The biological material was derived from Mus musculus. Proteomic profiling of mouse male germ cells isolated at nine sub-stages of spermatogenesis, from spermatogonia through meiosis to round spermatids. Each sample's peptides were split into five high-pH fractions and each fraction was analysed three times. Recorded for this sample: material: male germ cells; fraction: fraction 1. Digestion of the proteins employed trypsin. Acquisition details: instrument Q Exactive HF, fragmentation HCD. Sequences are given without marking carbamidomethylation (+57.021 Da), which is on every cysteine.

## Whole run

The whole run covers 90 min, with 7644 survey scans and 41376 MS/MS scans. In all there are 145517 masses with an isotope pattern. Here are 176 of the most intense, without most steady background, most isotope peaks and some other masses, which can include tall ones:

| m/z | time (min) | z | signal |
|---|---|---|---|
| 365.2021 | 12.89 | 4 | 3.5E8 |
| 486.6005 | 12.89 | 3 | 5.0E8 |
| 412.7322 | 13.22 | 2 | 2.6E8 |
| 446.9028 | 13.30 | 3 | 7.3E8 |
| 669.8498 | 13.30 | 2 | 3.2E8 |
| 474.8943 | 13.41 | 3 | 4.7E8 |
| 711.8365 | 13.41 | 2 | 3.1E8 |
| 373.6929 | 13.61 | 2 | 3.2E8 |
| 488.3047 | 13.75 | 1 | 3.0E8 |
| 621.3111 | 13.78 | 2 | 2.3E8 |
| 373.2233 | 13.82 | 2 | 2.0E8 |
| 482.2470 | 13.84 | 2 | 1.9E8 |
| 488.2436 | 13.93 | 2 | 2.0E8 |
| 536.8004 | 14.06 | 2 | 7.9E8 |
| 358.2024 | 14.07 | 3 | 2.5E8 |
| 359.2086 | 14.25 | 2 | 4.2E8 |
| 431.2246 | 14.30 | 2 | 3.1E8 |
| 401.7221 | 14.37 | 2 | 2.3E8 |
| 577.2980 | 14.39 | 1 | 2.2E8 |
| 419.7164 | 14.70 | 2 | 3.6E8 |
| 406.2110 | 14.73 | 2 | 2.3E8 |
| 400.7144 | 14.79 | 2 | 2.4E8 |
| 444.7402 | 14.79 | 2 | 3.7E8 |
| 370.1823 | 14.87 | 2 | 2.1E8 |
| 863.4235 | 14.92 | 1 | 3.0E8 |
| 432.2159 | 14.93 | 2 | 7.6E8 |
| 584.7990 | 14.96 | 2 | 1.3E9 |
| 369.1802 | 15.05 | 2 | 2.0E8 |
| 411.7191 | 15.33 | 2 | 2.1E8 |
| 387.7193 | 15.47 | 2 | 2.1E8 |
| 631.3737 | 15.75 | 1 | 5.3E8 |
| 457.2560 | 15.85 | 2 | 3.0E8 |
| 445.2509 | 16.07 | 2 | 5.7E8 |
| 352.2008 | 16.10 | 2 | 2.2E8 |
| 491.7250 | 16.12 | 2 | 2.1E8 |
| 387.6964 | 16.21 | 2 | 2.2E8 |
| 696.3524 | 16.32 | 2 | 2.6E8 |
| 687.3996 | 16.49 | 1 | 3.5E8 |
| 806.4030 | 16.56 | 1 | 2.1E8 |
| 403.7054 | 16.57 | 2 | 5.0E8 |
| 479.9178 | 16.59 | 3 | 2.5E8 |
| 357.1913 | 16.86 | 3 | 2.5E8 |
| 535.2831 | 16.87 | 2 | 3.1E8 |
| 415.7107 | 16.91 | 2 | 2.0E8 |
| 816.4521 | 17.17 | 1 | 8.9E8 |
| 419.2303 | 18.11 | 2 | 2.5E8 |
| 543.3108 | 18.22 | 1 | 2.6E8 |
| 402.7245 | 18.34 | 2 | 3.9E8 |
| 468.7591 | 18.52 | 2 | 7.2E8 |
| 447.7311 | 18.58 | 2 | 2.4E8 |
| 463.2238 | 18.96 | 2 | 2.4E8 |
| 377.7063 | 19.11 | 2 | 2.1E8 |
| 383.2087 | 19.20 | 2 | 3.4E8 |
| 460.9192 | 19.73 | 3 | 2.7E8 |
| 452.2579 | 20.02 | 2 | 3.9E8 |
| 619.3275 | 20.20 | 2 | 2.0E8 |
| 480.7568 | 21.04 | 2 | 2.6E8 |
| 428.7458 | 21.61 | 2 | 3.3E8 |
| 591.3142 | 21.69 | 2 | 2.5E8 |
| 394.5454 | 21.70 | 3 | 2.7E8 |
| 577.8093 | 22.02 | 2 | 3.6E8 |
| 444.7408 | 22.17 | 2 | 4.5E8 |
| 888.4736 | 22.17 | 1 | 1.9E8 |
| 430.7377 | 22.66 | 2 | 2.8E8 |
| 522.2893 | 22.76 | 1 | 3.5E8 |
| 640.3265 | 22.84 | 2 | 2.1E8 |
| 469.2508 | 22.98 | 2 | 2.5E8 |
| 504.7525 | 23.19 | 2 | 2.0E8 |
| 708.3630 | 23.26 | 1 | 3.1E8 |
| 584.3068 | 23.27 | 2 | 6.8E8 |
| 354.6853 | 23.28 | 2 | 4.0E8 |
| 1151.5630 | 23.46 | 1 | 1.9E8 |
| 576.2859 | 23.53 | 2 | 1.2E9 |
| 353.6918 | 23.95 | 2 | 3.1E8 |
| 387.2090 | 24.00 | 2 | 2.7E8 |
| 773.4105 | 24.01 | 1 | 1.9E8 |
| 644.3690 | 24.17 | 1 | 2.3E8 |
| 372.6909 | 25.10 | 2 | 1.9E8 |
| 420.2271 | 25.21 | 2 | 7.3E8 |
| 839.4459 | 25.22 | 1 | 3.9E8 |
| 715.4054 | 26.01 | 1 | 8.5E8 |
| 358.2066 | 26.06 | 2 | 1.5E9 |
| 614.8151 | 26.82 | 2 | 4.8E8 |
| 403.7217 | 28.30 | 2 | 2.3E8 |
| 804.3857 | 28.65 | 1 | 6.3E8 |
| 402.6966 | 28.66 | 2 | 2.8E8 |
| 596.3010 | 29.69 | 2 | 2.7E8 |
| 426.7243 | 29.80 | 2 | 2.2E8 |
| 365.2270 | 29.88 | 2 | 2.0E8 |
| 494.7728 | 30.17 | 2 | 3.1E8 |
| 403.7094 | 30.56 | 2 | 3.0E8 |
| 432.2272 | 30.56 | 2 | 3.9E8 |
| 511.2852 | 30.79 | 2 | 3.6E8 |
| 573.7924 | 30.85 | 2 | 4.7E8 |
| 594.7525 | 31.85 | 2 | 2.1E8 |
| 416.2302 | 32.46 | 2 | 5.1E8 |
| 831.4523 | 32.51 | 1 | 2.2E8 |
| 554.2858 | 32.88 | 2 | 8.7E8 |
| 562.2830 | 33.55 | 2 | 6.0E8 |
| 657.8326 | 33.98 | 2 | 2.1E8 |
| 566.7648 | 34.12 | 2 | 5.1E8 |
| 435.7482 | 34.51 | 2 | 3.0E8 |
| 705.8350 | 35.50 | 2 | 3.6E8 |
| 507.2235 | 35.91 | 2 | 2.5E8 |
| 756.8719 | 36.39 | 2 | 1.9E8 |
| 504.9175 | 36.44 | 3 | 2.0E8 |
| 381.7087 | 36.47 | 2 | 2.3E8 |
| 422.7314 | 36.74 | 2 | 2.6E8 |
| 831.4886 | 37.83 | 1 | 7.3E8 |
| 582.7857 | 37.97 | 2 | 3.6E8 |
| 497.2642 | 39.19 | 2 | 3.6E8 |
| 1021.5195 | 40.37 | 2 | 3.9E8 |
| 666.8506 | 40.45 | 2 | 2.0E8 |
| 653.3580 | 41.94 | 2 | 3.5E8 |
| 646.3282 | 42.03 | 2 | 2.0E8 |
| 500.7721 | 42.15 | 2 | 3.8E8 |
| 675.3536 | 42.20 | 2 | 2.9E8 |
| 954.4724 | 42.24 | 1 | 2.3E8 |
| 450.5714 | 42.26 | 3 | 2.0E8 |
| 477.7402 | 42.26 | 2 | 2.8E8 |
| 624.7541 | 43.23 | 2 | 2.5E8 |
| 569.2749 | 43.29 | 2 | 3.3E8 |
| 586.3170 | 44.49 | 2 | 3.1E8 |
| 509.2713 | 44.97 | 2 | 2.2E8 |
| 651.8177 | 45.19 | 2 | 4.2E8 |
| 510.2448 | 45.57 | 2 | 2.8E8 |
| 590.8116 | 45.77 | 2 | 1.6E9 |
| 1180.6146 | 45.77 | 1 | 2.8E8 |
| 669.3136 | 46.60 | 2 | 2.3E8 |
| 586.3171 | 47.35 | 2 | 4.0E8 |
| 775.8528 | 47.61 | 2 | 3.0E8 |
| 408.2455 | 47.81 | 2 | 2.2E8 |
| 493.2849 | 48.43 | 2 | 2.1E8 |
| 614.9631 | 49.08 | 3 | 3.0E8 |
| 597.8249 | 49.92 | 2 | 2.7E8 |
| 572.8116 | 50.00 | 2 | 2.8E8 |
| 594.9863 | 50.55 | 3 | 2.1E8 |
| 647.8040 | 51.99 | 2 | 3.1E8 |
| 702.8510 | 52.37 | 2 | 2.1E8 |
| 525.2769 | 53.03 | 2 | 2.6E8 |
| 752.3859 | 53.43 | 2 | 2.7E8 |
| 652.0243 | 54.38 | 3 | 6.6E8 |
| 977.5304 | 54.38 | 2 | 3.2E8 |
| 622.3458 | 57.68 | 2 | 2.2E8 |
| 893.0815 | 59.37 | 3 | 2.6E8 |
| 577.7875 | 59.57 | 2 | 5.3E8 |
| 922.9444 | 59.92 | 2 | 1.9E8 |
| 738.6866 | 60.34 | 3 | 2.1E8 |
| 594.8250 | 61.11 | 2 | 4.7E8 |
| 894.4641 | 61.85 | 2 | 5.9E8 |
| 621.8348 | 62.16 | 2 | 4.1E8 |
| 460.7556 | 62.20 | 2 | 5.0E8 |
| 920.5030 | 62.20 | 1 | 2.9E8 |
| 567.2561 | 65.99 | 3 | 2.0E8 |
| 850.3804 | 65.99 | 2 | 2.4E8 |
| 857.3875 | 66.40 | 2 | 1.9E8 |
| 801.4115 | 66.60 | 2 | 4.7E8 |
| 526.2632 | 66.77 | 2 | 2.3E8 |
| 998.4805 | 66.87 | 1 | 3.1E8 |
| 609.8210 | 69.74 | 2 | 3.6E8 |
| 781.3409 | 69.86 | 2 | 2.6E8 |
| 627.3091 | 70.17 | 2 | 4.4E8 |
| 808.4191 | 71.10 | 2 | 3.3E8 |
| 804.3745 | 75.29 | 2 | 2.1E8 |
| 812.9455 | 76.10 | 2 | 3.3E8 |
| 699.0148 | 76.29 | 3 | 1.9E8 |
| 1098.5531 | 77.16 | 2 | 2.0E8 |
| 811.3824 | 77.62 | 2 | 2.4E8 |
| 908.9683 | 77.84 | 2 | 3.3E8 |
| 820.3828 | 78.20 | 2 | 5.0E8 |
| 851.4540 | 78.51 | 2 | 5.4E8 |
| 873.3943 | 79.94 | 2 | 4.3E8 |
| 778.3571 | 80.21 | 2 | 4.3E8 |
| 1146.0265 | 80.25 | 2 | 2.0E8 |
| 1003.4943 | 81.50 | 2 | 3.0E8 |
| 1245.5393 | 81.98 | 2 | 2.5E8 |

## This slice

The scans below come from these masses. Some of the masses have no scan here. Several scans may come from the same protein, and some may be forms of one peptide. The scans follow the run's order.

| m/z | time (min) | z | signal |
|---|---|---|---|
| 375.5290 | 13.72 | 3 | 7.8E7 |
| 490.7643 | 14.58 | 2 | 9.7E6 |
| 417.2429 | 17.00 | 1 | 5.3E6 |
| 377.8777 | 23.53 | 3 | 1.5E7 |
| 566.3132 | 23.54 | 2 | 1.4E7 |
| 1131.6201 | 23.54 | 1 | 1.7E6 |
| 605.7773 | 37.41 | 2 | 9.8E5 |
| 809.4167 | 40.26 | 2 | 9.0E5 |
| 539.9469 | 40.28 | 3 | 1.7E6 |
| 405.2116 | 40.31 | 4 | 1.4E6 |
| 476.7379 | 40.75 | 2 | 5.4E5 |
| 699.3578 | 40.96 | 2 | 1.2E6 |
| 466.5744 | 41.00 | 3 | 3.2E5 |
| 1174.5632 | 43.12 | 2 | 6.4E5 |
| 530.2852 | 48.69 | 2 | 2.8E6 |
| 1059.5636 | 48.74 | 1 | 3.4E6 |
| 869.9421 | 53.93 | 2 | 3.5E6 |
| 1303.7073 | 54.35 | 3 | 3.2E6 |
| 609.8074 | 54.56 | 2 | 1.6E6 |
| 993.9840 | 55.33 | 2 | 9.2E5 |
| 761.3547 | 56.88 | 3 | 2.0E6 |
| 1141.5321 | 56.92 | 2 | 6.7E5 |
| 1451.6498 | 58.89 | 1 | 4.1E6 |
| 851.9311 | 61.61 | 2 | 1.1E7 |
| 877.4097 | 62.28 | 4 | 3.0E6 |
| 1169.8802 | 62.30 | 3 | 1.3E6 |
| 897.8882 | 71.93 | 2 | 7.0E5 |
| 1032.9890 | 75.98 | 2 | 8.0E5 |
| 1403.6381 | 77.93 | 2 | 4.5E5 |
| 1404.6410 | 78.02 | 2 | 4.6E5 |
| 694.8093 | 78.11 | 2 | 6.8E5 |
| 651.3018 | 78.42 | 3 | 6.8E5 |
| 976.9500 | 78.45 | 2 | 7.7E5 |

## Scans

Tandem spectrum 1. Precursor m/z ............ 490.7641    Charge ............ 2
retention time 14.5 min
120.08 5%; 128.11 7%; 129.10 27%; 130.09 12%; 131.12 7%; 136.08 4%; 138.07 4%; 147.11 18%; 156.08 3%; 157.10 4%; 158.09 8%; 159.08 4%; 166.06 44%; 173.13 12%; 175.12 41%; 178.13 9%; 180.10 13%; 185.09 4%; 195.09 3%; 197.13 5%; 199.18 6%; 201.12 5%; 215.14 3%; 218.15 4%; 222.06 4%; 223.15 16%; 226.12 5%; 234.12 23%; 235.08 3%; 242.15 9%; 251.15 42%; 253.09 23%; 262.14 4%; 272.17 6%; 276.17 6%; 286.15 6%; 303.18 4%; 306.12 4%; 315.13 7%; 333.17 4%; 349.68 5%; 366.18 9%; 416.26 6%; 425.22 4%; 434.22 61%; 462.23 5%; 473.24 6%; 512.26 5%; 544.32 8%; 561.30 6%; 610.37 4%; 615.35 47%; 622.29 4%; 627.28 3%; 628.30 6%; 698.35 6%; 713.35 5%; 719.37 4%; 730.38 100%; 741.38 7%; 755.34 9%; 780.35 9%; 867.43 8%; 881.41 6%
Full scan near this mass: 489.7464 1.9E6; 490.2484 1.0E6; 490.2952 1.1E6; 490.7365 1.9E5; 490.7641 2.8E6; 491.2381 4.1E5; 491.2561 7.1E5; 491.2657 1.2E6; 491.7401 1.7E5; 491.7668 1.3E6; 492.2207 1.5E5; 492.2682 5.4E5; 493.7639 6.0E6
Peptide call: IHDAQLQR
Conf.: 99%
From: Aspartate--tRNA ligase, mitochondrial (Dars2, Q8BIP0)
Fragment matches: 175.12 y(1) | 303.18 y(2) | 416.26 y(3) | 544.32 y(4) | 615.35 y(5) | 730.38 y(6) | 867.43 y(7) | 434.22 y(7)++ | 251.15 b(2) | 366.18 b(3) | 158.09 y(1)-NH3 | 286.15 y(2)-NH3 | 713.35 y(6)-NH3 | 425.22 y(7)-H2O++ | 223.15 a(2) | 242.15 int(QL) | 253.09 int(HD) | 315.13 int(DAQ)

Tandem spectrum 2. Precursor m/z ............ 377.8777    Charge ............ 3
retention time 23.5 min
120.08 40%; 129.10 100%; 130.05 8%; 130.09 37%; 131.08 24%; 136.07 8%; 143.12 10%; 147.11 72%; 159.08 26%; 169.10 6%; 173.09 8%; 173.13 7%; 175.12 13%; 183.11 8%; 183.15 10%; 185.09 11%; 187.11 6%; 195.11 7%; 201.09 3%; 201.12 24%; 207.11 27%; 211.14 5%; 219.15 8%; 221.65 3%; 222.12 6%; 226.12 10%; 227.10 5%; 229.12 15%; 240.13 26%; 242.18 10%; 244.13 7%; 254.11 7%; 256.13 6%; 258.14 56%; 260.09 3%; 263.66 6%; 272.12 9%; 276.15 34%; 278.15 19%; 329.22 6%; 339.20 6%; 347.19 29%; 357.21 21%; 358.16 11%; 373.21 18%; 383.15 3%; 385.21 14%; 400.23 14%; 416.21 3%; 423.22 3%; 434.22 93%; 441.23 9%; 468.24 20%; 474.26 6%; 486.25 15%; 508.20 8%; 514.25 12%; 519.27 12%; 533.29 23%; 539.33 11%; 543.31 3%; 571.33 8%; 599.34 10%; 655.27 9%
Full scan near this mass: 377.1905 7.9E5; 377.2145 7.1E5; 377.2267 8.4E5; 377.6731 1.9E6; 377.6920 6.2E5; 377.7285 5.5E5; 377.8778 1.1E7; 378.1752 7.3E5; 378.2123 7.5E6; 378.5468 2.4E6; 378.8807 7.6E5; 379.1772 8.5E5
Peptide call: LKDLEVSAEK
Conf.: 98%
From: BAG family molecular chaperone regulator 1 (Bag1, Q60739)
Fragment matches: 147.11 y(1) | 276.15 y(2) | 347.19 y(3) | 434.22 y(4) | 533.29 y(5) | 242.18 b(2) | 357.21 b(3) | 599.34 b(5) | 129.10 y(1)-H2O | 130.09 y(1)-NH3 | 258.14 y(2)-H2O | 416.21 y(4)-H2O | 339.20 b(3)-H2O | 329.22 a(3) | 358.16 int(DLE) | 486.25 int(KDLE)

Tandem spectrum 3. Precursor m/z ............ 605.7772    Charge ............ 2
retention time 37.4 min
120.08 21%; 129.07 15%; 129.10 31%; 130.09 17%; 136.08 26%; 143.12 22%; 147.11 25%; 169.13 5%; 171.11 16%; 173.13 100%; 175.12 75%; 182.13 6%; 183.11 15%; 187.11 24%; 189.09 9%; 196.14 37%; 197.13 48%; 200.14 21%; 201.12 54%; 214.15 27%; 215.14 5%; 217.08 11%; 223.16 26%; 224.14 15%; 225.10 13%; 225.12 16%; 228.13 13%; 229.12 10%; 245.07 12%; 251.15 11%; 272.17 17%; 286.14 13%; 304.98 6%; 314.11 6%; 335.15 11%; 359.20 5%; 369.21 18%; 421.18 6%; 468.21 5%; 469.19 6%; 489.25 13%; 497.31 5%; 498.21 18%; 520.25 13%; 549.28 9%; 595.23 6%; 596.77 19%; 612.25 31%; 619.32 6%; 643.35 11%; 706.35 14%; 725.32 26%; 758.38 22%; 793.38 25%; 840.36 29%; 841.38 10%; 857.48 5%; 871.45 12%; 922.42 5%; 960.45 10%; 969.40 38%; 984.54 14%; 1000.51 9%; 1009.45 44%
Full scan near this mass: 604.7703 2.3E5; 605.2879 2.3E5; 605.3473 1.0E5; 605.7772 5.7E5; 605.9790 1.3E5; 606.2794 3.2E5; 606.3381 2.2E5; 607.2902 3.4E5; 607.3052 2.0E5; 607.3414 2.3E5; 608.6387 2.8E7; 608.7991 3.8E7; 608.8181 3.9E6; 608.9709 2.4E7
Peptide call: QLEDLNYCR
Conf.: 99%
From: Nuclear pore complex protein Nup88 (Nup88, Q8CEC0)
Fragment matches: 175.12 y(1) | 335.15 y(2) | 498.21 y(3) | 612.25 y(4) | 840.36 y(6) | 969.40 y(7) | 595.23 y(4)-NH3 | 224.14 b(2)-H2O | 225.12 b(2)-NH3 | 468.21 b(4)-H2O | 469.19 b(4)-NH3 | 214.15 a(2) | 596.77 p-H2O++ | 136.08 imm. Y

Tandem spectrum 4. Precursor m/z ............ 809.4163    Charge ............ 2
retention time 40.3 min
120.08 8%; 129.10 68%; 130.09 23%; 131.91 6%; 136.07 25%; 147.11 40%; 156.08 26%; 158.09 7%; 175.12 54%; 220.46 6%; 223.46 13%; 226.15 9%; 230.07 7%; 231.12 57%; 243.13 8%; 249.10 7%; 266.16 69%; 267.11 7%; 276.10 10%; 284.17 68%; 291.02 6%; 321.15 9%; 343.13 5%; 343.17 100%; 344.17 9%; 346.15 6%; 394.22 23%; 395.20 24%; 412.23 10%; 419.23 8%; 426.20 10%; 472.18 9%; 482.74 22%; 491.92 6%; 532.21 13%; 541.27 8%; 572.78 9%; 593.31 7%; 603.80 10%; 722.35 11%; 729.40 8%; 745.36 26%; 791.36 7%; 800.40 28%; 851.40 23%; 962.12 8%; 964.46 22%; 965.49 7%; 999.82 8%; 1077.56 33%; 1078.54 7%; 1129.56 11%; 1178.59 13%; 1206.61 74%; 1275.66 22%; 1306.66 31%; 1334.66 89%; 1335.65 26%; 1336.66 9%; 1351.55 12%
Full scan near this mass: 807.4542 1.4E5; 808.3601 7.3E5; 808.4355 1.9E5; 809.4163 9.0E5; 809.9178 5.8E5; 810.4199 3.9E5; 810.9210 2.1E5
Peptide call: RADHLEELLEQHK
Conf.: 99%
From: Centrosomal protein of 131 kDa (Cep131, Q62036)
Fragment matches: 147.11 y(1) | 284.17 y(2) | 412.23 y(3) | 541.27 y(4) | 1275.66 y(10) | 343.17 b(3) | 593.31 b(5) | 722.35 b(6) | 851.40 b(7) | 426.20 b(7)++ | 964.46 b(8) | 482.74 b(8)++ | 1077.56 b(9) | 1206.61 b(10) | 603.80 b(10)++ | 1334.66 b(11) | 129.10 y(1)-H2O | 130.09 y(1)-NH3 | 266.16 y(2)-H2O | 394.22 y(3)-H2O | 395.20 y(3)-NH3 | 1306.66 a(11) | 800.40 p-H2O++ | 243.13 int(LE)

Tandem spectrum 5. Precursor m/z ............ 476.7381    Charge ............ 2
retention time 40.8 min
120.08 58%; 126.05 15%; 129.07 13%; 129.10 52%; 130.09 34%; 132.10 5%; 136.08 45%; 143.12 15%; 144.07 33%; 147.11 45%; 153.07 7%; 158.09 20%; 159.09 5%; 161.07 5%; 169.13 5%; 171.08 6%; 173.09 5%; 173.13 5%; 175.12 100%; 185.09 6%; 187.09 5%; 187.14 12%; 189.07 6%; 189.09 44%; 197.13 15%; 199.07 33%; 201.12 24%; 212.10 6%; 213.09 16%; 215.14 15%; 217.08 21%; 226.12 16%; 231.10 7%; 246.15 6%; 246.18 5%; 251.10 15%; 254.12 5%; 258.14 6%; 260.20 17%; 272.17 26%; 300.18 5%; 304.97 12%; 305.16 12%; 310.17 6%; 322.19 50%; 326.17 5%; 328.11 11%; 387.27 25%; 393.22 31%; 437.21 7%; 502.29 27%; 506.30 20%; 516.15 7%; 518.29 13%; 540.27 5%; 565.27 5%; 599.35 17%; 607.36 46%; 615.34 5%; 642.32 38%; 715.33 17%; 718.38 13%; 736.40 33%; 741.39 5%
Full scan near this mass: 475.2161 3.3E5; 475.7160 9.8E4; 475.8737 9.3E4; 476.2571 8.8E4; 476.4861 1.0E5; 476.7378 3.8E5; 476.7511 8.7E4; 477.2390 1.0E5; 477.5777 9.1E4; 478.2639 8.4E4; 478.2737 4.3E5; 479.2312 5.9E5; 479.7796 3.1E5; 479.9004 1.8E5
Peptide call: DTETLAFR
Conf.: 99%
From: TATA box-binding protein-associated factor RNA polymerase I subunit C (Taf1c, Q6PDZ2)
Fragment matches: 175.12 y(1) | 322.19 y(2) | 393.22 y(3) | 506.30 y(4) | 607.36 y(5) | 736.40 y(6) | 217.08 b(2) | 158.09 y(1)-NH3 | 305.16 y(2)-NH3 | 718.38 y(6)-H2O | 199.07 b(2)-H2O | 328.11 b(3)-H2O | 189.09 a(2) | 187.14 int(TL-CO) | 197.13 int(TL-H2O) | 213.09 int(TE-H2O) | 215.14 int(TL) | 231.10 int(TE) | 120.08 imm. F

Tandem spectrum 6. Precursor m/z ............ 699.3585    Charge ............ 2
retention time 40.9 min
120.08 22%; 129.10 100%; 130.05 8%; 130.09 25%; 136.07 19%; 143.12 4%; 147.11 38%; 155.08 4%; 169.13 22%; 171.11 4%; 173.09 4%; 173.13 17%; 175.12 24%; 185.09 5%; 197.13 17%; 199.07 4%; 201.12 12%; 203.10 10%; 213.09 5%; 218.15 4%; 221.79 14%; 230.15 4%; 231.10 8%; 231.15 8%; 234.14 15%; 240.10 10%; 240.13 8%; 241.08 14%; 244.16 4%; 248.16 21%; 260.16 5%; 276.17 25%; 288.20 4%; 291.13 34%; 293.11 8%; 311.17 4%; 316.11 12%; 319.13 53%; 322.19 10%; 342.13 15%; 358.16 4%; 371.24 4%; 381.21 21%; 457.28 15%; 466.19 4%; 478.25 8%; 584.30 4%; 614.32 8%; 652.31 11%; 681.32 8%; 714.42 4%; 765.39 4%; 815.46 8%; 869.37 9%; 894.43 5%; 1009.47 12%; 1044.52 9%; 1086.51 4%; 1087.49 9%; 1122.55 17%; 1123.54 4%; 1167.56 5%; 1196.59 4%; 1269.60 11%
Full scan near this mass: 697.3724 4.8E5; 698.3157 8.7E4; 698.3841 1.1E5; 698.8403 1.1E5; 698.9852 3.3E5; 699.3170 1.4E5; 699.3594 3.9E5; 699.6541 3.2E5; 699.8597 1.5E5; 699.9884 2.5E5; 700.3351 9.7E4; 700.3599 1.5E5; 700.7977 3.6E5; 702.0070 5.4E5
Peptide call: KFLDEISSTETK
Conf.: 99%
From: Ras GTPase-activating protein 2 (Rasa2, P58069)
Fragment matches: 147.11 y(1) | 248.16 y(2) | 478.25 y(4) | 652.31 y(6) | 765.39 y(7) | 894.43 y(8) | 1009.47 y(9) | 1122.55 y(10) | 1269.60 y(11) | 276.17 b(2) | 129.10 y(1)-H2O | 130.09 y(1)-NH3 | 230.15 y(2)-H2O | 371.24 b(3)-H2O | 358.16 int(LDE) | 120.08 imm. F

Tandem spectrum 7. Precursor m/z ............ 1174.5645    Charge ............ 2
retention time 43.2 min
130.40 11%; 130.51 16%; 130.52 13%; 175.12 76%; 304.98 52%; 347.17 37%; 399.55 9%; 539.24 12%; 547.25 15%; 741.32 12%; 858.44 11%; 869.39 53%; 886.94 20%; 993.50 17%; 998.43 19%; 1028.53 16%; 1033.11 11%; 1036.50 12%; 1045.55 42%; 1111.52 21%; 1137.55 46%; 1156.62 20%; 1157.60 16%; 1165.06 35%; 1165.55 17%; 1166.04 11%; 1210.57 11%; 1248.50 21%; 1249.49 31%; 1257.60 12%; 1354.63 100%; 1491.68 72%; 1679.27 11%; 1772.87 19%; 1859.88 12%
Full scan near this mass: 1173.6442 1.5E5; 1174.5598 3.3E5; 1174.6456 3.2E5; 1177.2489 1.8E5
Peptide call: EGTLSSPALHGSVLEGAGHAEGDR with an M+1 precursor
Conf.: 99%
From: AT-rich interactive domain-containing protein 3A (Arid3a, Q62431)
Fragment matches: 175.12 y(1) | 347.17 y(3) | 547.25 y(5) | 741.32 y(7) | 869.39 y(9) | 998.43 y(10) | 1111.52 y(11) | 1210.57 y(12) | 1354.63 y(14) | 1491.68 y(15) | 1772.87 y(18) | 886.94 y(18)++ | 1859.88 y(19) | 993.50 b(10) | 1137.55 b(12) | 1165.06 p-H2O++ | 1165.55 p-NH3++

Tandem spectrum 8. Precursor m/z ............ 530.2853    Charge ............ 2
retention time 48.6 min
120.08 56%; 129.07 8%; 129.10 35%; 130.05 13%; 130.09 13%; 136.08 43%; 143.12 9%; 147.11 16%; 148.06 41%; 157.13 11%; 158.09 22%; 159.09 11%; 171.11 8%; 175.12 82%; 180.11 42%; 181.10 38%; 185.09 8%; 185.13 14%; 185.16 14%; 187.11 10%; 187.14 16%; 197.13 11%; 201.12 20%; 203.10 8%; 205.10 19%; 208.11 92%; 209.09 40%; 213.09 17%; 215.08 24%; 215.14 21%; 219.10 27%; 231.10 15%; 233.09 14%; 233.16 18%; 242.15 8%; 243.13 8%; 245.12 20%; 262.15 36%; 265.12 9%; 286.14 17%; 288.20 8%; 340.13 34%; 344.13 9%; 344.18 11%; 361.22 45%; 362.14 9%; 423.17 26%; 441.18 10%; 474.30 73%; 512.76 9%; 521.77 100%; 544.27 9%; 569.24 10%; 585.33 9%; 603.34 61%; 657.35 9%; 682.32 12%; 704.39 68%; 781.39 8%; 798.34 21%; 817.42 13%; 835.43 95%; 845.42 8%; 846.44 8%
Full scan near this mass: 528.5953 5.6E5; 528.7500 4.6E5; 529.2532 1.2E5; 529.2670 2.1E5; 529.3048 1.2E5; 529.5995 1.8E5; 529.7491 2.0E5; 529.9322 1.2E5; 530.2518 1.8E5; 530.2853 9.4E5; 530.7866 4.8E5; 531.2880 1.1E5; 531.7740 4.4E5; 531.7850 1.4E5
Peptide call: LQSTNLALAE
Conf.: 90%
From: BAG family molecular chaperone regulator 1 (Bag1, Q60739)
Fragment matches: 148.06 y(1) | 219.10 y(2) | 242.15 b(2) | 544.27 b(5) | 657.35 b(6) | 130.05 y(1)-H2O | 521.77 p-NH3++

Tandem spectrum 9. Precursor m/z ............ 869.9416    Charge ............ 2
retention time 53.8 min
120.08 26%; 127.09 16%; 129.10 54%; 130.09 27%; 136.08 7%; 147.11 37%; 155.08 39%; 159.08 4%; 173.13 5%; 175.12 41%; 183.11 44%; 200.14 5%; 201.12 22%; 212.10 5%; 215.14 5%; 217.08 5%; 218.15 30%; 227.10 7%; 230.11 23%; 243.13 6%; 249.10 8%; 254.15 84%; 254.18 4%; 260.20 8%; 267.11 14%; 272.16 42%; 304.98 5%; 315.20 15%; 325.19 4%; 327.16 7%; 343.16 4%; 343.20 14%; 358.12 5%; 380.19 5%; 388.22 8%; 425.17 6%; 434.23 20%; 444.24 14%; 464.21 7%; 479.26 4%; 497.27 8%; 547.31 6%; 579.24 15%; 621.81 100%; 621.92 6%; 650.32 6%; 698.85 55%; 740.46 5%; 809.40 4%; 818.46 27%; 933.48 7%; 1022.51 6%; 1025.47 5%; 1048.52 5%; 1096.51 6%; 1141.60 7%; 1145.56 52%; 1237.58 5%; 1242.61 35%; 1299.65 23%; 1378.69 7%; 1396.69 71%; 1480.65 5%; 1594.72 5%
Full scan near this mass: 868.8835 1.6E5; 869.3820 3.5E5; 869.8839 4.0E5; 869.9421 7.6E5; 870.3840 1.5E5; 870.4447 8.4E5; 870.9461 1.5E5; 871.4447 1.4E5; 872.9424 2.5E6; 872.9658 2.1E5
Peptide call: LSAAPGPPDDGTLLSEAK
Conf.: 99%
From: Centrosomal protein of 131 kDa (Cep131, Q62036)
Fragment matches: 147.11 y(1) | 218.15 y(2) | 434.23 y(4) | 547.31 y(5) | 818.46 y(8) | 933.48 y(9) | 1048.52 y(10) | 1145.56 y(11) | 1242.61 y(12) | 621.81 y(12)++ | 1299.65 y(13) | 650.32 y(13)++ | 1396.69 y(14) | 698.85 y(14)++ | 201.12 b(2) | 272.16 b(3) | 343.20 b(4) | 497.27 b(6) | 129.10 y(1)-H2O | 130.09 y(1)-NH3 | 200.14 y(2)-H2O | 1378.69 y(14)-H2O | 183.11 b(2)-H2O | 254.15 b(3)-H2O | 325.19 b(4)-H2O | 479.26 b(6)-H2O | 173.13 a(2) | 315.20 a(4) | 127.09 int(PG-CO) | 155.08 int(PG) | 159.08 int(SA) | 212.10 int(SAA-H2O) | 215.14 int(TL) | 217.08 int(SE) | 230.11 int(SAA) | 327.16 int(SAAP) | 464.21 int(PGPPD) | 579.24 int(PGPPDD)

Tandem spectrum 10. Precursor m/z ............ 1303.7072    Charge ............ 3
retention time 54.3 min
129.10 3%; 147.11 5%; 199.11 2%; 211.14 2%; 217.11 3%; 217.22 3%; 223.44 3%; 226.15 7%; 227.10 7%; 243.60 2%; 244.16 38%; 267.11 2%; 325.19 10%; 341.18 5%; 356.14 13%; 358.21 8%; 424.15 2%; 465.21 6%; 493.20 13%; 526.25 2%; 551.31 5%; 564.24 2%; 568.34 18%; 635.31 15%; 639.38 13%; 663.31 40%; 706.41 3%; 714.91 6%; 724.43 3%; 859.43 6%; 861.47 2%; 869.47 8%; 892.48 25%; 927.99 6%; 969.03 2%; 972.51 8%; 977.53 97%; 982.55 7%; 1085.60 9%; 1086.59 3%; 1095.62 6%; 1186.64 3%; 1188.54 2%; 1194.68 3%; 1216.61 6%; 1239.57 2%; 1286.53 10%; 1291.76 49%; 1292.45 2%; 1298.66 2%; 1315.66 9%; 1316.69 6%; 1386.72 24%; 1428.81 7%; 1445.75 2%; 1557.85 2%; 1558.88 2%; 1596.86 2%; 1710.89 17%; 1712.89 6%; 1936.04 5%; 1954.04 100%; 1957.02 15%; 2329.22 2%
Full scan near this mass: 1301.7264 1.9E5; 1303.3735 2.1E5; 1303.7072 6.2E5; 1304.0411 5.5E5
Peptide call: unknown

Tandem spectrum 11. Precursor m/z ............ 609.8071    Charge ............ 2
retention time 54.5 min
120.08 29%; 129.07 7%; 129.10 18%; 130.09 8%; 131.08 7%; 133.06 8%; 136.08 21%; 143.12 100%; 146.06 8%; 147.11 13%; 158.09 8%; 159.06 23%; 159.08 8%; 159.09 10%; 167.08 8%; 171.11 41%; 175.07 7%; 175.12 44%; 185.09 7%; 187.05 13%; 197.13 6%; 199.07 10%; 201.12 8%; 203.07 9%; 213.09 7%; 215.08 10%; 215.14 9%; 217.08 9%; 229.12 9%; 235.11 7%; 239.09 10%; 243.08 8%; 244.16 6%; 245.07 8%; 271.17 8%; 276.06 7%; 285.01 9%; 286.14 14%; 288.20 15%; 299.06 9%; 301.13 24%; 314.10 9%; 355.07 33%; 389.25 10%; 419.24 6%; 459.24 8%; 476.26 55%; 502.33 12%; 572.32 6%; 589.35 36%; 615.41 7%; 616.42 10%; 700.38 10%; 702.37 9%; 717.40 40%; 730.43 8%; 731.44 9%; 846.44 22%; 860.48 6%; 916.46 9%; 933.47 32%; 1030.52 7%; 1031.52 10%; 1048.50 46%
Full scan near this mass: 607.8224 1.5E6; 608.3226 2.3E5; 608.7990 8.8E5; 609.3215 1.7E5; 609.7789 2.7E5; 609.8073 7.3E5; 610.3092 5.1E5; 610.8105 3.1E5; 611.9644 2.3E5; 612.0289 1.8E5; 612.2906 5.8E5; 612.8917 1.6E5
Peptide call: GLDSEQLGMLR
Conf.: 99%
From: Signal transducer and activator of transcription (Stat2, Q3UDU1)
Fragment matches: 175.12 y(1) | 288.20 y(2) | 419.24 y(3) | 476.26 y(4) | 589.35 y(5) | 717.40 y(6) | 846.44 y(7) | 933.47 y(8) | 1048.50 y(9) | 171.11 b(2) | 286.14 b(3) | 158.09 y(1)-NH3 | 271.17 y(2)-NH3 | 459.24 y(4)-NH3 | 572.32 y(5)-NH3 | 700.38 y(6)-NH3 | 143.12 a(2) | 175.07 int(DS-CO) | 199.07 int(SE-H2O) | 201.12 int(LD-CO) | 203.07 int(DS) | 217.08 int(SE) | 229.12 int(LD)

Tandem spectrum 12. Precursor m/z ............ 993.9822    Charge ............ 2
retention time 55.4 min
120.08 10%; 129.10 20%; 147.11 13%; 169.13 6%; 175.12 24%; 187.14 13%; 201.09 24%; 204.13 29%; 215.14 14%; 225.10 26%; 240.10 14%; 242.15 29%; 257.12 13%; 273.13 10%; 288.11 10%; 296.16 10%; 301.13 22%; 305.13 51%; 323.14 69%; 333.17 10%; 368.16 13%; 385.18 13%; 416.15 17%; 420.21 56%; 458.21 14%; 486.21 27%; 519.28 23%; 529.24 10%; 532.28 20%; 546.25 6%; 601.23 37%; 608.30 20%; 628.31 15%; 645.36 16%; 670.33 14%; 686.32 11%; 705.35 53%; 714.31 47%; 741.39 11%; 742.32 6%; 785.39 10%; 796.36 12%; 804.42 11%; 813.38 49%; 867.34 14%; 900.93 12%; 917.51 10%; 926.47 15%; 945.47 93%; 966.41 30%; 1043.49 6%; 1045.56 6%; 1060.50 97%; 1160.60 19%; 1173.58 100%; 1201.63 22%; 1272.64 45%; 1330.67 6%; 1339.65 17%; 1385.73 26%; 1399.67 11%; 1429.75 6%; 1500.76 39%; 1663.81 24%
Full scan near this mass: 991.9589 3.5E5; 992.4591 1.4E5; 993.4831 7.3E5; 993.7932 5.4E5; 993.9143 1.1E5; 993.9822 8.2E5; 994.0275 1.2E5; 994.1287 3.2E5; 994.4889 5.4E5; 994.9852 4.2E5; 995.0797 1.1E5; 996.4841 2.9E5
Peptide call: GQHYDLVLN[Deamidated]GNEIGGGSVR with an M+1 precursor
Conf.: 90%
From: Aspartate--tRNA ligase, mitochondrial (Dars2, Q8BIP0)
Fragment matches: 175.12 y(1) | 532.28 y(6) | 645.36 y(7) | 945.47 y(10) | 1060.50 y(11) | 1173.58 y(12) | 1272.64 y(13) | 1385.73 y(14) | 1500.76 y(15) | 1663.81 y(16) | 900.93 y(17)++ | 323.14 b(3) | 486.21 b(4) | 601.23 b(5) | 714.31 b(6) | 813.38 b(7) | 926.47 b(8) | 628.31 y(13)-NH3++ | 305.13 b(3)-H2O | 796.36 b(7)-NH3 | 458.21 a(4) | 686.32 a(6) | 785.39 a(7) | 273.13 int(HY-CO) | 301.13 int(HY) | 416.15 int(HYD) | 529.24 int(HYDL)

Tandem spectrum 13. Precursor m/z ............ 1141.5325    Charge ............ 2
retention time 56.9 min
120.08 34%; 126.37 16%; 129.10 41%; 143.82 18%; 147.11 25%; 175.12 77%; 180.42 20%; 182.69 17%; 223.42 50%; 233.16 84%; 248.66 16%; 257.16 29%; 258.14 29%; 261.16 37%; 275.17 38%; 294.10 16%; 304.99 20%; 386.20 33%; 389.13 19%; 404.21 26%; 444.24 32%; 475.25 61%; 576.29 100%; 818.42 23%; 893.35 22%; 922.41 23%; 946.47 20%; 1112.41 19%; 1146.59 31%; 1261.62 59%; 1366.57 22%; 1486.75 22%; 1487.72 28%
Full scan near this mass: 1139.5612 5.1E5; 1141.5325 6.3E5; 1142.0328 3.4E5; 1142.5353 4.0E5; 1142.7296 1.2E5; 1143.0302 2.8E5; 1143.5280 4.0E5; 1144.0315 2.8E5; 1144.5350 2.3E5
Peptide call: FLGSDEEDKDSLQELTAEQK
Conf.: 99%
From: Nuclear pore complex protein Nup88 (Nup88, Q8CEC0)
Fragment matches: 147.11 y(1) | 275.17 y(2) | 404.21 y(3) | 475.25 y(4) | 576.29 y(5) | 818.42 y(7) | 946.47 y(8) | 1146.59 y(10) | 1261.62 y(11) | 261.16 b(2) | 893.35 b(8) | 129.10 y(1)-H2O | 257.16 y(2)-H2O | 258.14 y(2)-NH3 | 386.20 y(3)-H2O | 1486.75 y(13)-H2O | 1487.72 y(13)-NH3 | 233.16 a(2) | 389.13 int(GSDE) | 444.24 int(KDSL) | 120.08 imm. F

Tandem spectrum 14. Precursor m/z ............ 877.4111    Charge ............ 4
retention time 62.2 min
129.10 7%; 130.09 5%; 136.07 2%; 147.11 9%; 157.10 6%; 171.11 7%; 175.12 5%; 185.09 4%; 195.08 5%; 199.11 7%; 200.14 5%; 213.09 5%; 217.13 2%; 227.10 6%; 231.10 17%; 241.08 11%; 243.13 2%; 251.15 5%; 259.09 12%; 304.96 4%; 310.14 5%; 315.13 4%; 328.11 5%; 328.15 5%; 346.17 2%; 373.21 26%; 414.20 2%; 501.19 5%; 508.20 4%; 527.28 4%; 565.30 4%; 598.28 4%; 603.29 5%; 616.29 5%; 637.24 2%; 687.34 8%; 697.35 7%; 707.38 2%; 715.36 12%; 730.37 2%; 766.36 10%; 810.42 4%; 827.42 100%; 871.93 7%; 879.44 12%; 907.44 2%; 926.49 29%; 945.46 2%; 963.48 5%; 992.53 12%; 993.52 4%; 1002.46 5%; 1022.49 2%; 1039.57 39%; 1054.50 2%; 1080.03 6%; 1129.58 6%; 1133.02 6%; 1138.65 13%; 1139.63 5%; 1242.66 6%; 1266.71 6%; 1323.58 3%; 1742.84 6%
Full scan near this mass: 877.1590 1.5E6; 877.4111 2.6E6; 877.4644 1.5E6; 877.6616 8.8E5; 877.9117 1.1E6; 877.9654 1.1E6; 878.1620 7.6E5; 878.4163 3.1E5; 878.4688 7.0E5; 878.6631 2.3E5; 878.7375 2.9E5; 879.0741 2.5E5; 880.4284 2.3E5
Peptide call: EESPTELESAHHPFTAPNSSDIHLLYTEPEK with an M+1 precursor
Conf.: 90%
From: Aspartate--tRNA ligase, mitochondrial (Dars2, Q8BIP0)
Fragment matches: 147.11 y(1) | 373.21 y(3) | 603.29 y(5) | 766.36 y(6) | 879.44 y(7) | 992.53 y(8) | 1129.58 y(9) | 565.30 y(9)++ | 1242.66 y(10) | 1742.84 y(15) | 871.93 y(15)++ | 907.44 y(16)++ | 1080.03 y(19)++ | 259.09 b(2) | 129.10 y(1)-H2O | 130.09 y(1)-NH3 | 1022.49 y(18)-H2O++ | 241.08 b(2)-H2O | 328.11 b(3)-H2O | 231.10 a(2) | 346.17 int(PFT) | 501.19 int(PNSSD) | 136.07 imm. Y

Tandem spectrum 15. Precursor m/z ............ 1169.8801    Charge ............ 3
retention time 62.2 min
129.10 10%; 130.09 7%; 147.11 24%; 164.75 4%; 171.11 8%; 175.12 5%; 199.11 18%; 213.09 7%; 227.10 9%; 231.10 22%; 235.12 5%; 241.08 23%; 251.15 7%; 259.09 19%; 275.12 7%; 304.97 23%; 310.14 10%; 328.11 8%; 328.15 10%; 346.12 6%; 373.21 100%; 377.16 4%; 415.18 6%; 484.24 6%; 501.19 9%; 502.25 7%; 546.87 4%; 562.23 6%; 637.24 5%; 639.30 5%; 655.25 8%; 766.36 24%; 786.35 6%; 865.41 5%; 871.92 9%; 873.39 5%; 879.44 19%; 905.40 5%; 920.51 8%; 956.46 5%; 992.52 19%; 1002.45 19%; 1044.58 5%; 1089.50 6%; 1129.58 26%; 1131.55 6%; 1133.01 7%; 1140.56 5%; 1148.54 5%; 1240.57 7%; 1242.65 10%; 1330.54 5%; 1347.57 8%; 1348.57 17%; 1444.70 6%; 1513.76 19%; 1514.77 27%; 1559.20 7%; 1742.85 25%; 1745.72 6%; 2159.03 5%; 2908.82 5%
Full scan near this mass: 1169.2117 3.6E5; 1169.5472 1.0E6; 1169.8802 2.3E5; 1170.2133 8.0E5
Peptide call: EESPTELESAHHPFTAPNSSDIHLLYTEPEK with an M+2 precursor
Conf.: 90%
From: Aspartate--tRNA ligase, mitochondrial (Dars2, Q8BIP0)
Fragment matches: 147.11 y(1) | 373.21 y(3) | 502.25 y(4) | 766.36 y(6) | 879.44 y(7) | 992.52 y(8) | 1129.58 y(9) | 1242.65 y(10) | 1444.70 y(12) | 1742.85 y(15) | 871.92 y(15)++ | 2159.03 y(19) | 1148.54 y(20)++ | 259.09 b(2) | 346.12 b(3) | 786.35 b(7) | 1347.57 b(12) | 129.10 y(1)-H2O | 130.09 y(1)-NH3 | 484.24 y(4)-H2O | 1513.76 y(13)-H2O | 241.08 b(2)-H2O | 328.11 b(3)-H2O | 655.25 b(6)-H2O | 873.39 b(16)-H2O++ | 231.10 a(2) | 171.11 int(PT-CO) | 199.11 int(PT) | 227.10 int(EP) | 235.12 int(HP) | 251.15 int(IH) | 275.12 int(HH) | 310.14 int(PTE-H2O) | 328.15 int(PTE) | 415.18 int(ESPT) | 501.19 int(PNSSD) | 1348.57 b(12) 13C | 1514.77 y(13)-H2O 13C

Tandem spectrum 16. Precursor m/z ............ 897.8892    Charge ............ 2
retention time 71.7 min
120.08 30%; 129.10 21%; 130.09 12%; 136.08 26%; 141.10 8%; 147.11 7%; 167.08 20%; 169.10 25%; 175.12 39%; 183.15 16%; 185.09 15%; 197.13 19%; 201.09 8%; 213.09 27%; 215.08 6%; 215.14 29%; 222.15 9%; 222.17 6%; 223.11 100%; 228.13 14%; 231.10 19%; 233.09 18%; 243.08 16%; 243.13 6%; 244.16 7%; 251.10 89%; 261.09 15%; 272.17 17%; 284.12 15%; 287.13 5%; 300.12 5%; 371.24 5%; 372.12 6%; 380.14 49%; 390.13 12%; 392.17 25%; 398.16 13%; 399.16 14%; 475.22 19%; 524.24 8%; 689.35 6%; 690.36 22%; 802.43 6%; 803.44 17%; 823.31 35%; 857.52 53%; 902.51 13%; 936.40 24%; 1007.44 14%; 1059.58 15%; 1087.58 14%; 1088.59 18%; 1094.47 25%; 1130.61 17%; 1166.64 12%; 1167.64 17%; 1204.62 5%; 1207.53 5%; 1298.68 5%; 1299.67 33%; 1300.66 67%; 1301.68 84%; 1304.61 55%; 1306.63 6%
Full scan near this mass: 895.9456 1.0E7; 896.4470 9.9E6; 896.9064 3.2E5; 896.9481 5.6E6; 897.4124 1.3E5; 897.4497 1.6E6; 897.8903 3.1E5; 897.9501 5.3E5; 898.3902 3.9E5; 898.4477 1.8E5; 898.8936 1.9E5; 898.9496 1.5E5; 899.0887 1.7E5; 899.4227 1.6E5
Peptide call: EMETPLSALGMQN[Deamidated]GCR
Conf.: 98%
From: BAG family molecular chaperone regulator 1 (Bag1, Q60739)
Fragment matches: 175.12 y(1) | 392.17 y(3) | 823.31 y(7) | 936.40 y(8) | 1007.44 y(9) | 1094.47 y(10) | 1304.61 y(12) | 261.09 b(2) | 390.13 b(3) | 243.08 b(2)-H2O | 372.12 b(3)-H2O | 233.09 a(2)

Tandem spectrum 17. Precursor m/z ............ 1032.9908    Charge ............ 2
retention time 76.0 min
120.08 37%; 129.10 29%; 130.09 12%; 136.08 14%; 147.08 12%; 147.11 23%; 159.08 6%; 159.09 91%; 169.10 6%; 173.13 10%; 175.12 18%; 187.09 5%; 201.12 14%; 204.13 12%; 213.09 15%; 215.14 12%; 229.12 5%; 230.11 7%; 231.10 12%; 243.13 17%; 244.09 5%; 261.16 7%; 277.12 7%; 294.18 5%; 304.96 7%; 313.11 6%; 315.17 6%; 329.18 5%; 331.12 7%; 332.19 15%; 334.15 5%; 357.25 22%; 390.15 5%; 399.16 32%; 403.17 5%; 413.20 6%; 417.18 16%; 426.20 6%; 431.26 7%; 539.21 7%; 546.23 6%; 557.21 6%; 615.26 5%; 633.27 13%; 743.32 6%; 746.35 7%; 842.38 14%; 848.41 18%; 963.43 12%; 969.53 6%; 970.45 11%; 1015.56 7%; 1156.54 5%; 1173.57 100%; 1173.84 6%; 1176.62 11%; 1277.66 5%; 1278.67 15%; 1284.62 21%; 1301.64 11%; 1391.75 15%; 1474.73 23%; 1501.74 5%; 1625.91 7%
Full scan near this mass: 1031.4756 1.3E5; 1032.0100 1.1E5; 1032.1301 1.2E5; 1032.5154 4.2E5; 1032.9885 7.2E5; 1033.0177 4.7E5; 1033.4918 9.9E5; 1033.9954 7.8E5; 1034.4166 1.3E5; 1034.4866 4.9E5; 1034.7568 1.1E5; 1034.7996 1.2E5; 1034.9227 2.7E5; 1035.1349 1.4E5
Peptide call: ETWFSLQPIDSNSEVQGK
Conf.: 99%
From: Ras GTPase-activating protein 2 (Rasa2, P58069)
Fragment matches: 147.11 y(1) | 204.13 y(2) | 332.19 y(3) | 431.26 y(4) | 848.41 y(8) | 963.43 y(9) | 1173.57 y(11) | 1301.64 y(12) | 1501.74 y(14) | 231.10 b(2) | 417.18 b(3) | 129.10 y(1)-H2O | 130.09 y(1)-NH3 | 315.17 y(3)-NH3 | 1156.54 y(11)-NH3 | 1284.62 y(12)-NH3 | 213.09 b(2)-H2O | 399.16 b(3)-H2O | 546.23 b(4)-H2O | 633.27 b(5)-H2O | 746.35 b(6)-H2O | 173.13 int(SL-CO) | 201.12 int(SL) | 229.12 int(ID) | 313.11 int(NSE-H2O) | 329.18 int(SLQ) | 331.12 int(NSE) | 334.15 int(WF) | 413.20 int(PIDS) | 120.08 imm. F | 159.09 imm. W

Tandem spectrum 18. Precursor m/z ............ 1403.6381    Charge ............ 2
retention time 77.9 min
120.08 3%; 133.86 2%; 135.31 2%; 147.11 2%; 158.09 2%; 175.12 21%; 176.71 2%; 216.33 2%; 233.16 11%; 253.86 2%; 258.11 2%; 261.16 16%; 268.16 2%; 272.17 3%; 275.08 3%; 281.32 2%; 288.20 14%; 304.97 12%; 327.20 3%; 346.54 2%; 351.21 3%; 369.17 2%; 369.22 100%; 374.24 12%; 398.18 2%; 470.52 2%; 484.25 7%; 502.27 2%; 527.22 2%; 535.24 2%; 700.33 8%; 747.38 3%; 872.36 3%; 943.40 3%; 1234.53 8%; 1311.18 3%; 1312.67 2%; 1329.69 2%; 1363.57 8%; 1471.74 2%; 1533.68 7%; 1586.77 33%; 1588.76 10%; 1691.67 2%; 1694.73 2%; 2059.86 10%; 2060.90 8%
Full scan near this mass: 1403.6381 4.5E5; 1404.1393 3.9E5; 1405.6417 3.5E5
Peptide call: FILVNCPWNEGIEYQAGDTDDPPR
Conf.: 99%
From: Isoform 2 of Ubiquitin carboxyl-terminal hydrolase 7 (Usp7, Q6A4J8-2) (or a close relative)
Fragment matches: 175.12 y(1) | 272.17 y(2) | 369.22 y(3) | 484.25 y(4) | 700.33 y(6) | 872.36 y(8) | 943.40 y(9) | 1234.53 y(11) | 1363.57 y(12) | 1533.68 y(14) | 2059.86 y(18) | 261.16 b(2) | 374.24 b(3) | 747.38 b(6) | 158.09 y(1)-NH3 | 351.21 y(3)-H2O | 233.16 a(2) | 275.08 int(NC) | 398.18 int(PWN) | 527.22 int(PWNE) | 120.08 imm. F

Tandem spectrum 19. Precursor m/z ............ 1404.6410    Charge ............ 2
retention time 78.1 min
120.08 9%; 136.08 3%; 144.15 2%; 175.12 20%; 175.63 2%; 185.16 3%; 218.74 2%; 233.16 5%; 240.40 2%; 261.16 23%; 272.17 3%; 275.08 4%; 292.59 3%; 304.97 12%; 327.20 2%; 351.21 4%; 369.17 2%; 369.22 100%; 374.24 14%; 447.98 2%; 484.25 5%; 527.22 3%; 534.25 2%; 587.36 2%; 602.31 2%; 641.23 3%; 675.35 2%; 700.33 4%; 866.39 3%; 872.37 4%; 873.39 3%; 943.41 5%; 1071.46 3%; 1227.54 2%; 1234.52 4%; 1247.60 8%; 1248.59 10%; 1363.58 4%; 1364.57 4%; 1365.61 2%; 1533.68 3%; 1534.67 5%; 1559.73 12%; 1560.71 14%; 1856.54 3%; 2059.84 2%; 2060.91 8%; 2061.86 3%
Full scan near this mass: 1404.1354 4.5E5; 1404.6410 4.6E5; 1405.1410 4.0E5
Peptide call: FILVNCPWNEGIEYQAGDTDDPPR with an M+2 precursor
Conf.: 95%
From: Isoform 2 of Ubiquitin carboxyl-terminal hydrolase 7 (Usp7, Q6A4J8-2) (or a close relative)
Fragment matches: 175.12 y(1) | 272.17 y(2) | 369.22 y(3) | 484.25 y(4) | 700.33 y(6) | 872.37 y(8) | 943.41 y(9) | 1071.46 y(10) | 1234.52 y(11) | 1363.58 y(12) | 1533.68 y(14) | 261.16 b(2) | 374.24 b(3) | 587.36 b(5) | 351.21 y(3)-H2O | 233.16 a(2) | 275.08 int(NC) | 327.20 int(LVN) | 527.22 int(PWNE) | 534.25 int(IEYQ) | 120.08 imm. F | 136.08 imm. Y

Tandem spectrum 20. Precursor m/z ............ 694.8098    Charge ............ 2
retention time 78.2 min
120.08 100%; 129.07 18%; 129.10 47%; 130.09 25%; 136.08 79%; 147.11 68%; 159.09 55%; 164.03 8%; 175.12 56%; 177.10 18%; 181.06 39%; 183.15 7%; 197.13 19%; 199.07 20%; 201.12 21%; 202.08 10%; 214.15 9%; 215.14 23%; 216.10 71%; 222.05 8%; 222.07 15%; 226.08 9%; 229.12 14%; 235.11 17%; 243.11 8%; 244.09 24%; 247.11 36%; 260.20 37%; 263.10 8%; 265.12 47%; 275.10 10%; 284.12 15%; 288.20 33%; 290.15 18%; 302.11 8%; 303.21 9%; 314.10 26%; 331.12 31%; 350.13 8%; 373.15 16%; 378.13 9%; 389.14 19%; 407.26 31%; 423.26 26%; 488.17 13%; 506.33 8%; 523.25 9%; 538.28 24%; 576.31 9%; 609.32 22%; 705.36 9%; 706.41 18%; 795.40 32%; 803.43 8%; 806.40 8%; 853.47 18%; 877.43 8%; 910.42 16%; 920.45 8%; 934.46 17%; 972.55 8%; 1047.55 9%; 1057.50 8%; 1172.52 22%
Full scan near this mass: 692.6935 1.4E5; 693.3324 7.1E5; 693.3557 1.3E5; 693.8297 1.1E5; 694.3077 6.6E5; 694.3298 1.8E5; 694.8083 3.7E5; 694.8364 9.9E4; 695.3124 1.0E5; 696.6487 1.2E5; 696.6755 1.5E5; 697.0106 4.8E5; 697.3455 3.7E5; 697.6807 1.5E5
Peptide call: SQDFDWADYLK with an M+1 precursor
Conf.: 99%
From: Scm-like with four MBT domains protein 1 (Sfmbt1, Q9JMD1)
Fragment matches: 147.11 y(1) | 260.20 y(2) | 423.26 y(3) | 538.28 y(4) | 609.32 y(5) | 795.40 y(6) | 1057.50 y(8) | 1172.52 y(9) | 216.10 b(2) | 331.12 b(3) | 129.10 y(1)-H2O | 130.09 y(1)-NH3 | 199.07 b(2)-NH3 | 314.10 b(3)-NH3 | 235.11 int(DF-CO) | 244.09 int(QD) | 263.10 int(DF) | 302.11 int(DW) | 350.13 int(ADY) | 378.13 int(DFD) | 120.08 imm. F | 136.08 imm. Y | 159.09 imm. W

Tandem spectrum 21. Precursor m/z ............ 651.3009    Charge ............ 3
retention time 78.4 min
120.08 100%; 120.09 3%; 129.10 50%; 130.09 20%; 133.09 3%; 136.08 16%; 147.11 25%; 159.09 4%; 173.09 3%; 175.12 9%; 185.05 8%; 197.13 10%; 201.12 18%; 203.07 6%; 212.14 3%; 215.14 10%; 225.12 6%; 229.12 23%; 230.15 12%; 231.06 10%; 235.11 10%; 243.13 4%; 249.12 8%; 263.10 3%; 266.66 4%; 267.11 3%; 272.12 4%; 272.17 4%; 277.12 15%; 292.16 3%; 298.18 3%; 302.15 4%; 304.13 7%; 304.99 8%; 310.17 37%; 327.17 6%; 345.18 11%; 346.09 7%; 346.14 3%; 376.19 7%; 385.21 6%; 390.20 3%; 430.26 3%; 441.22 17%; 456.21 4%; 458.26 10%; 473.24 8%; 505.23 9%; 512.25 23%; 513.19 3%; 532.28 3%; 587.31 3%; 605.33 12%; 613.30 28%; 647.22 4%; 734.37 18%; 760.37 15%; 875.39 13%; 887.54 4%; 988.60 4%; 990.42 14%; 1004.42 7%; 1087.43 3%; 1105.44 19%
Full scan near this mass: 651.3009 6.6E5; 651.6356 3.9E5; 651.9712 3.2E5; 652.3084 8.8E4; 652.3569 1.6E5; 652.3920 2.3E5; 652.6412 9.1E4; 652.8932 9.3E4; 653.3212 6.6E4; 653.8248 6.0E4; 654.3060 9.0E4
Peptide call: TKDLFELDDDFTAMYK
Conf.: 99%
From: Chromatin remodeling regulator CECR2 (Cecr2, E9Q2Z1)
Fragment matches: 147.11 y(1) | 310.17 y(2) | 441.22 y(3) | 512.25 y(4) | 613.30 y(5) | 760.37 y(6) | 875.39 y(7) | 990.42 y(8) | 1105.44 y(9) | 230.15 b(2) | 345.18 b(3) | 173.09 b(3)++ | 458.26 b(4) | 605.33 b(5) | 734.37 b(6) | 129.10 y(1)-H2O | 130.09 y(1)-NH3 | 292.16 y(2)-H2O | 1087.43 y(9)-H2O | 212.14 b(2)-H2O | 327.17 b(3)-H2O | 430.26 a(4) | 201.12 int(DL-CO) | 203.07 int(DD-CO) | 215.14 int(EL-CO) | 225.12 int(EL-H2O) | 229.12 int(DL) | 231.06 int(DD) | 235.11 int(DF-CO) | 243.13 int(EL) | 249.12 int(FT) | 263.10 int(DF) | 277.12 int(FE) | 304.13 int(TAM) | 346.09 int(DDD) | 376.19 int(DLF) | 390.20 int(LFE) | 505.23 int(DLFE) | 120.08 imm. F | 136.08 imm. Y

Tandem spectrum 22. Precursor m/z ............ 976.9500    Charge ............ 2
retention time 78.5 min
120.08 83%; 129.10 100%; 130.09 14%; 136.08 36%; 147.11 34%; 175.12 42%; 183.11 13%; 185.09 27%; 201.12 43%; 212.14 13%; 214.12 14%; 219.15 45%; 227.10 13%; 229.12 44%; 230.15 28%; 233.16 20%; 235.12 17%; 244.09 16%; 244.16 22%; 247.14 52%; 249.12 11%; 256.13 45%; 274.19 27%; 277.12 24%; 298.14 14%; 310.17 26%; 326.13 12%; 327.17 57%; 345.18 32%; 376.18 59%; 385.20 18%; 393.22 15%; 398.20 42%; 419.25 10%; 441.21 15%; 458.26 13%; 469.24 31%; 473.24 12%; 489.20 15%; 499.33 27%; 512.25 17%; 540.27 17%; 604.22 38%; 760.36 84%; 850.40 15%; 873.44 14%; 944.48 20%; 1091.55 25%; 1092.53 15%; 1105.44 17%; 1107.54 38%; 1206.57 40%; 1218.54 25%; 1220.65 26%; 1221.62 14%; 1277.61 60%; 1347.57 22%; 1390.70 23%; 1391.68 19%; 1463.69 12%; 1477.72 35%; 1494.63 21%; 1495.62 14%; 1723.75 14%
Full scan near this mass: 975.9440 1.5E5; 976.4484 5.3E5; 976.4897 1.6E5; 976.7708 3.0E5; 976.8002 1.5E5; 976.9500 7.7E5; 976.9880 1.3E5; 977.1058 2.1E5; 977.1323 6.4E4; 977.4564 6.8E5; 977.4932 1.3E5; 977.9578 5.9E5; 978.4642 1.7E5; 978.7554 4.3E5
Peptide call: TKDLFELDDDFTAMYK with an M+1 precursor
Conf.: 99%
From: Chromatin remodeling regulator CECR2 (Cecr2, E9Q2Z1)
Fragment matches: 147.11 y(1) | 310.17 y(2) | 441.21 y(3) | 512.25 y(4) | 760.36 y(6) | 1105.44 y(9) | 1218.54 y(10) | 1347.57 y(11) | 1494.63 y(12) | 230.15 b(2) | 345.18 b(3) | 458.26 b(4) | 129.10 y(1)-H2O | 130.09 y(1)-NH3 | 212.14 b(2)-H2O | 327.17 b(3)-H2O | 944.48 b(8)-H2O | 376.18 int(DLF) | 120.08 imm. F | 136.08 imm. Y

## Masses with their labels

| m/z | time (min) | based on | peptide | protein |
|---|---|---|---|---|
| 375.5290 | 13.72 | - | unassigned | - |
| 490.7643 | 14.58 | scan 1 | IHDAQLQR | Dars2 |
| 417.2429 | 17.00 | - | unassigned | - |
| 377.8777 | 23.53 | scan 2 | LKDLEVSAEK | Bag1 |
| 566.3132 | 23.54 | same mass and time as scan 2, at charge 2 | LKDLEVSAEK | Bag1 |
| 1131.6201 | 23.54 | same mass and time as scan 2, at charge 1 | LKDLEVSAEK | Bag1 |
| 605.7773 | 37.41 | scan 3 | QLEDLNYCR | Nup88 |
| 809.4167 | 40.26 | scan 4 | RADHLEELLEQHK | Cep131 |
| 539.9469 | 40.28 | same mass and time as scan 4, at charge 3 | RADHLEELLEQHK | Cep131 |
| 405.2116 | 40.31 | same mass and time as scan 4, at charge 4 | RADHLEELLEQHK | Cep131 |
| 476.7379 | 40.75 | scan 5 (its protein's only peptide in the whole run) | DTETLAFR | Taf1c (rests on one peptide) |
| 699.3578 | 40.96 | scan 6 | KFLDEISSTETK | Rasa2 |
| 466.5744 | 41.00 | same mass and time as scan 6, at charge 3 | KFLDEISSTETK | Rasa2 |
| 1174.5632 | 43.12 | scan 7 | EGTLSSPALHGSVLEGAGHAEGDR with an M+1 precursor | Arid3a |
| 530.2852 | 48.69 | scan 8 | LQSTNLALAE | Bag1 |
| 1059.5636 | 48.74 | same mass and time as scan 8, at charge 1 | LQSTNLALAE | Bag1 |
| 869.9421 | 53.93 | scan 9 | LSAAPGPPDDGTLLSEAK | Cep131 |
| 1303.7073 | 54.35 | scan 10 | unassigned | - |
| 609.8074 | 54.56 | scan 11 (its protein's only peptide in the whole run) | GLDSEQLGMLR | Stat2 (rests on one peptide) |
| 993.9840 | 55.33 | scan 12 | GQHYDLVLN[Deamidated]GNEIGGGSVR with an M+1 precursor | Dars2 |
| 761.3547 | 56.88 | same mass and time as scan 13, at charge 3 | FLGSDEEDKDSLQELTAEQK | Nup88 |
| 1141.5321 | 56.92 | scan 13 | FLGSDEEDKDSLQELTAEQK | Nup88 |
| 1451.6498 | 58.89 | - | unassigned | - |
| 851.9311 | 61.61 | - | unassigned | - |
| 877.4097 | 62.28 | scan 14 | EESPTELESAHHPFTAPNSSDIHLLYTEPEK with an M+1 precursor | Dars2 |
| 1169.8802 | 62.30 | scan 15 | EESPTELESAHHPFTAPNSSDIHLLYTEPEK with an M+2 precursor | Dars2 |
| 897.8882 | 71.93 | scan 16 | EMETPLSALGMQN[Deamidated]GCR | Bag1 |
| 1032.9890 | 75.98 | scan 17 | ETWFSLQPIDSNSEVQGK | Rasa2 |
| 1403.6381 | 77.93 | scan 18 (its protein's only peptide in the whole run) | FILVNCPWNEGIEYQAGDTDDPPR | Usp7 (or a close relative) (rests on one peptide) |
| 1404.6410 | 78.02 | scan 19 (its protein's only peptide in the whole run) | FILVNCPWNEGIEYQAGDTDDPPR with an M+2 precursor | Usp7 (or a close relative) (rests on one peptide) |
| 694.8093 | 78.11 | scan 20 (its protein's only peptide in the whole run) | SQDFDWADYLK with an M+1 precursor | Sfmbt1 (rests on one peptide) |
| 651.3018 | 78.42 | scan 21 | TKDLFELDDDFTAMYK | Cecr2 |
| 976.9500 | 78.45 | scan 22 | TKDLFELDDDFTAMYK with an M+1 precursor | Cecr2 |

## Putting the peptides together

- Scans 1, 12, 14 and 15: 3 peptides of Aspartate--tRNA ligase, mitochondrial (Dars2, Q8BIP0). These scans cover residues 490-520 and 523-549 of its 653 residues.
- Scans 2, 8 and 16: 3 peptides of BAG family molecular chaperone regulator 1 (Bag1, Q60739). These scans cover residues 209-224, 243-252 and 346-355 of its 355 residues.
- Scans 3 and 13: 2 peptides of Nuclear pore complex protein Nup88 (Nup88, Q8CEC0). These scans cover residues 428-447 and 607-615 of its 753 residues.
- Scans 4 and 9: 2 peptides of Centrosomal protein of 131 kDa (Cep131, Q62036). These scans cover residues 493-510 and 1041-1053 of its 1060 residues.
- Scans 6 and 17: 2 peptides of Ras GTPase-activating protein 2 (Rasa2, P58069). These scans cover residues 134-151 and 583-594 of its 847 residues.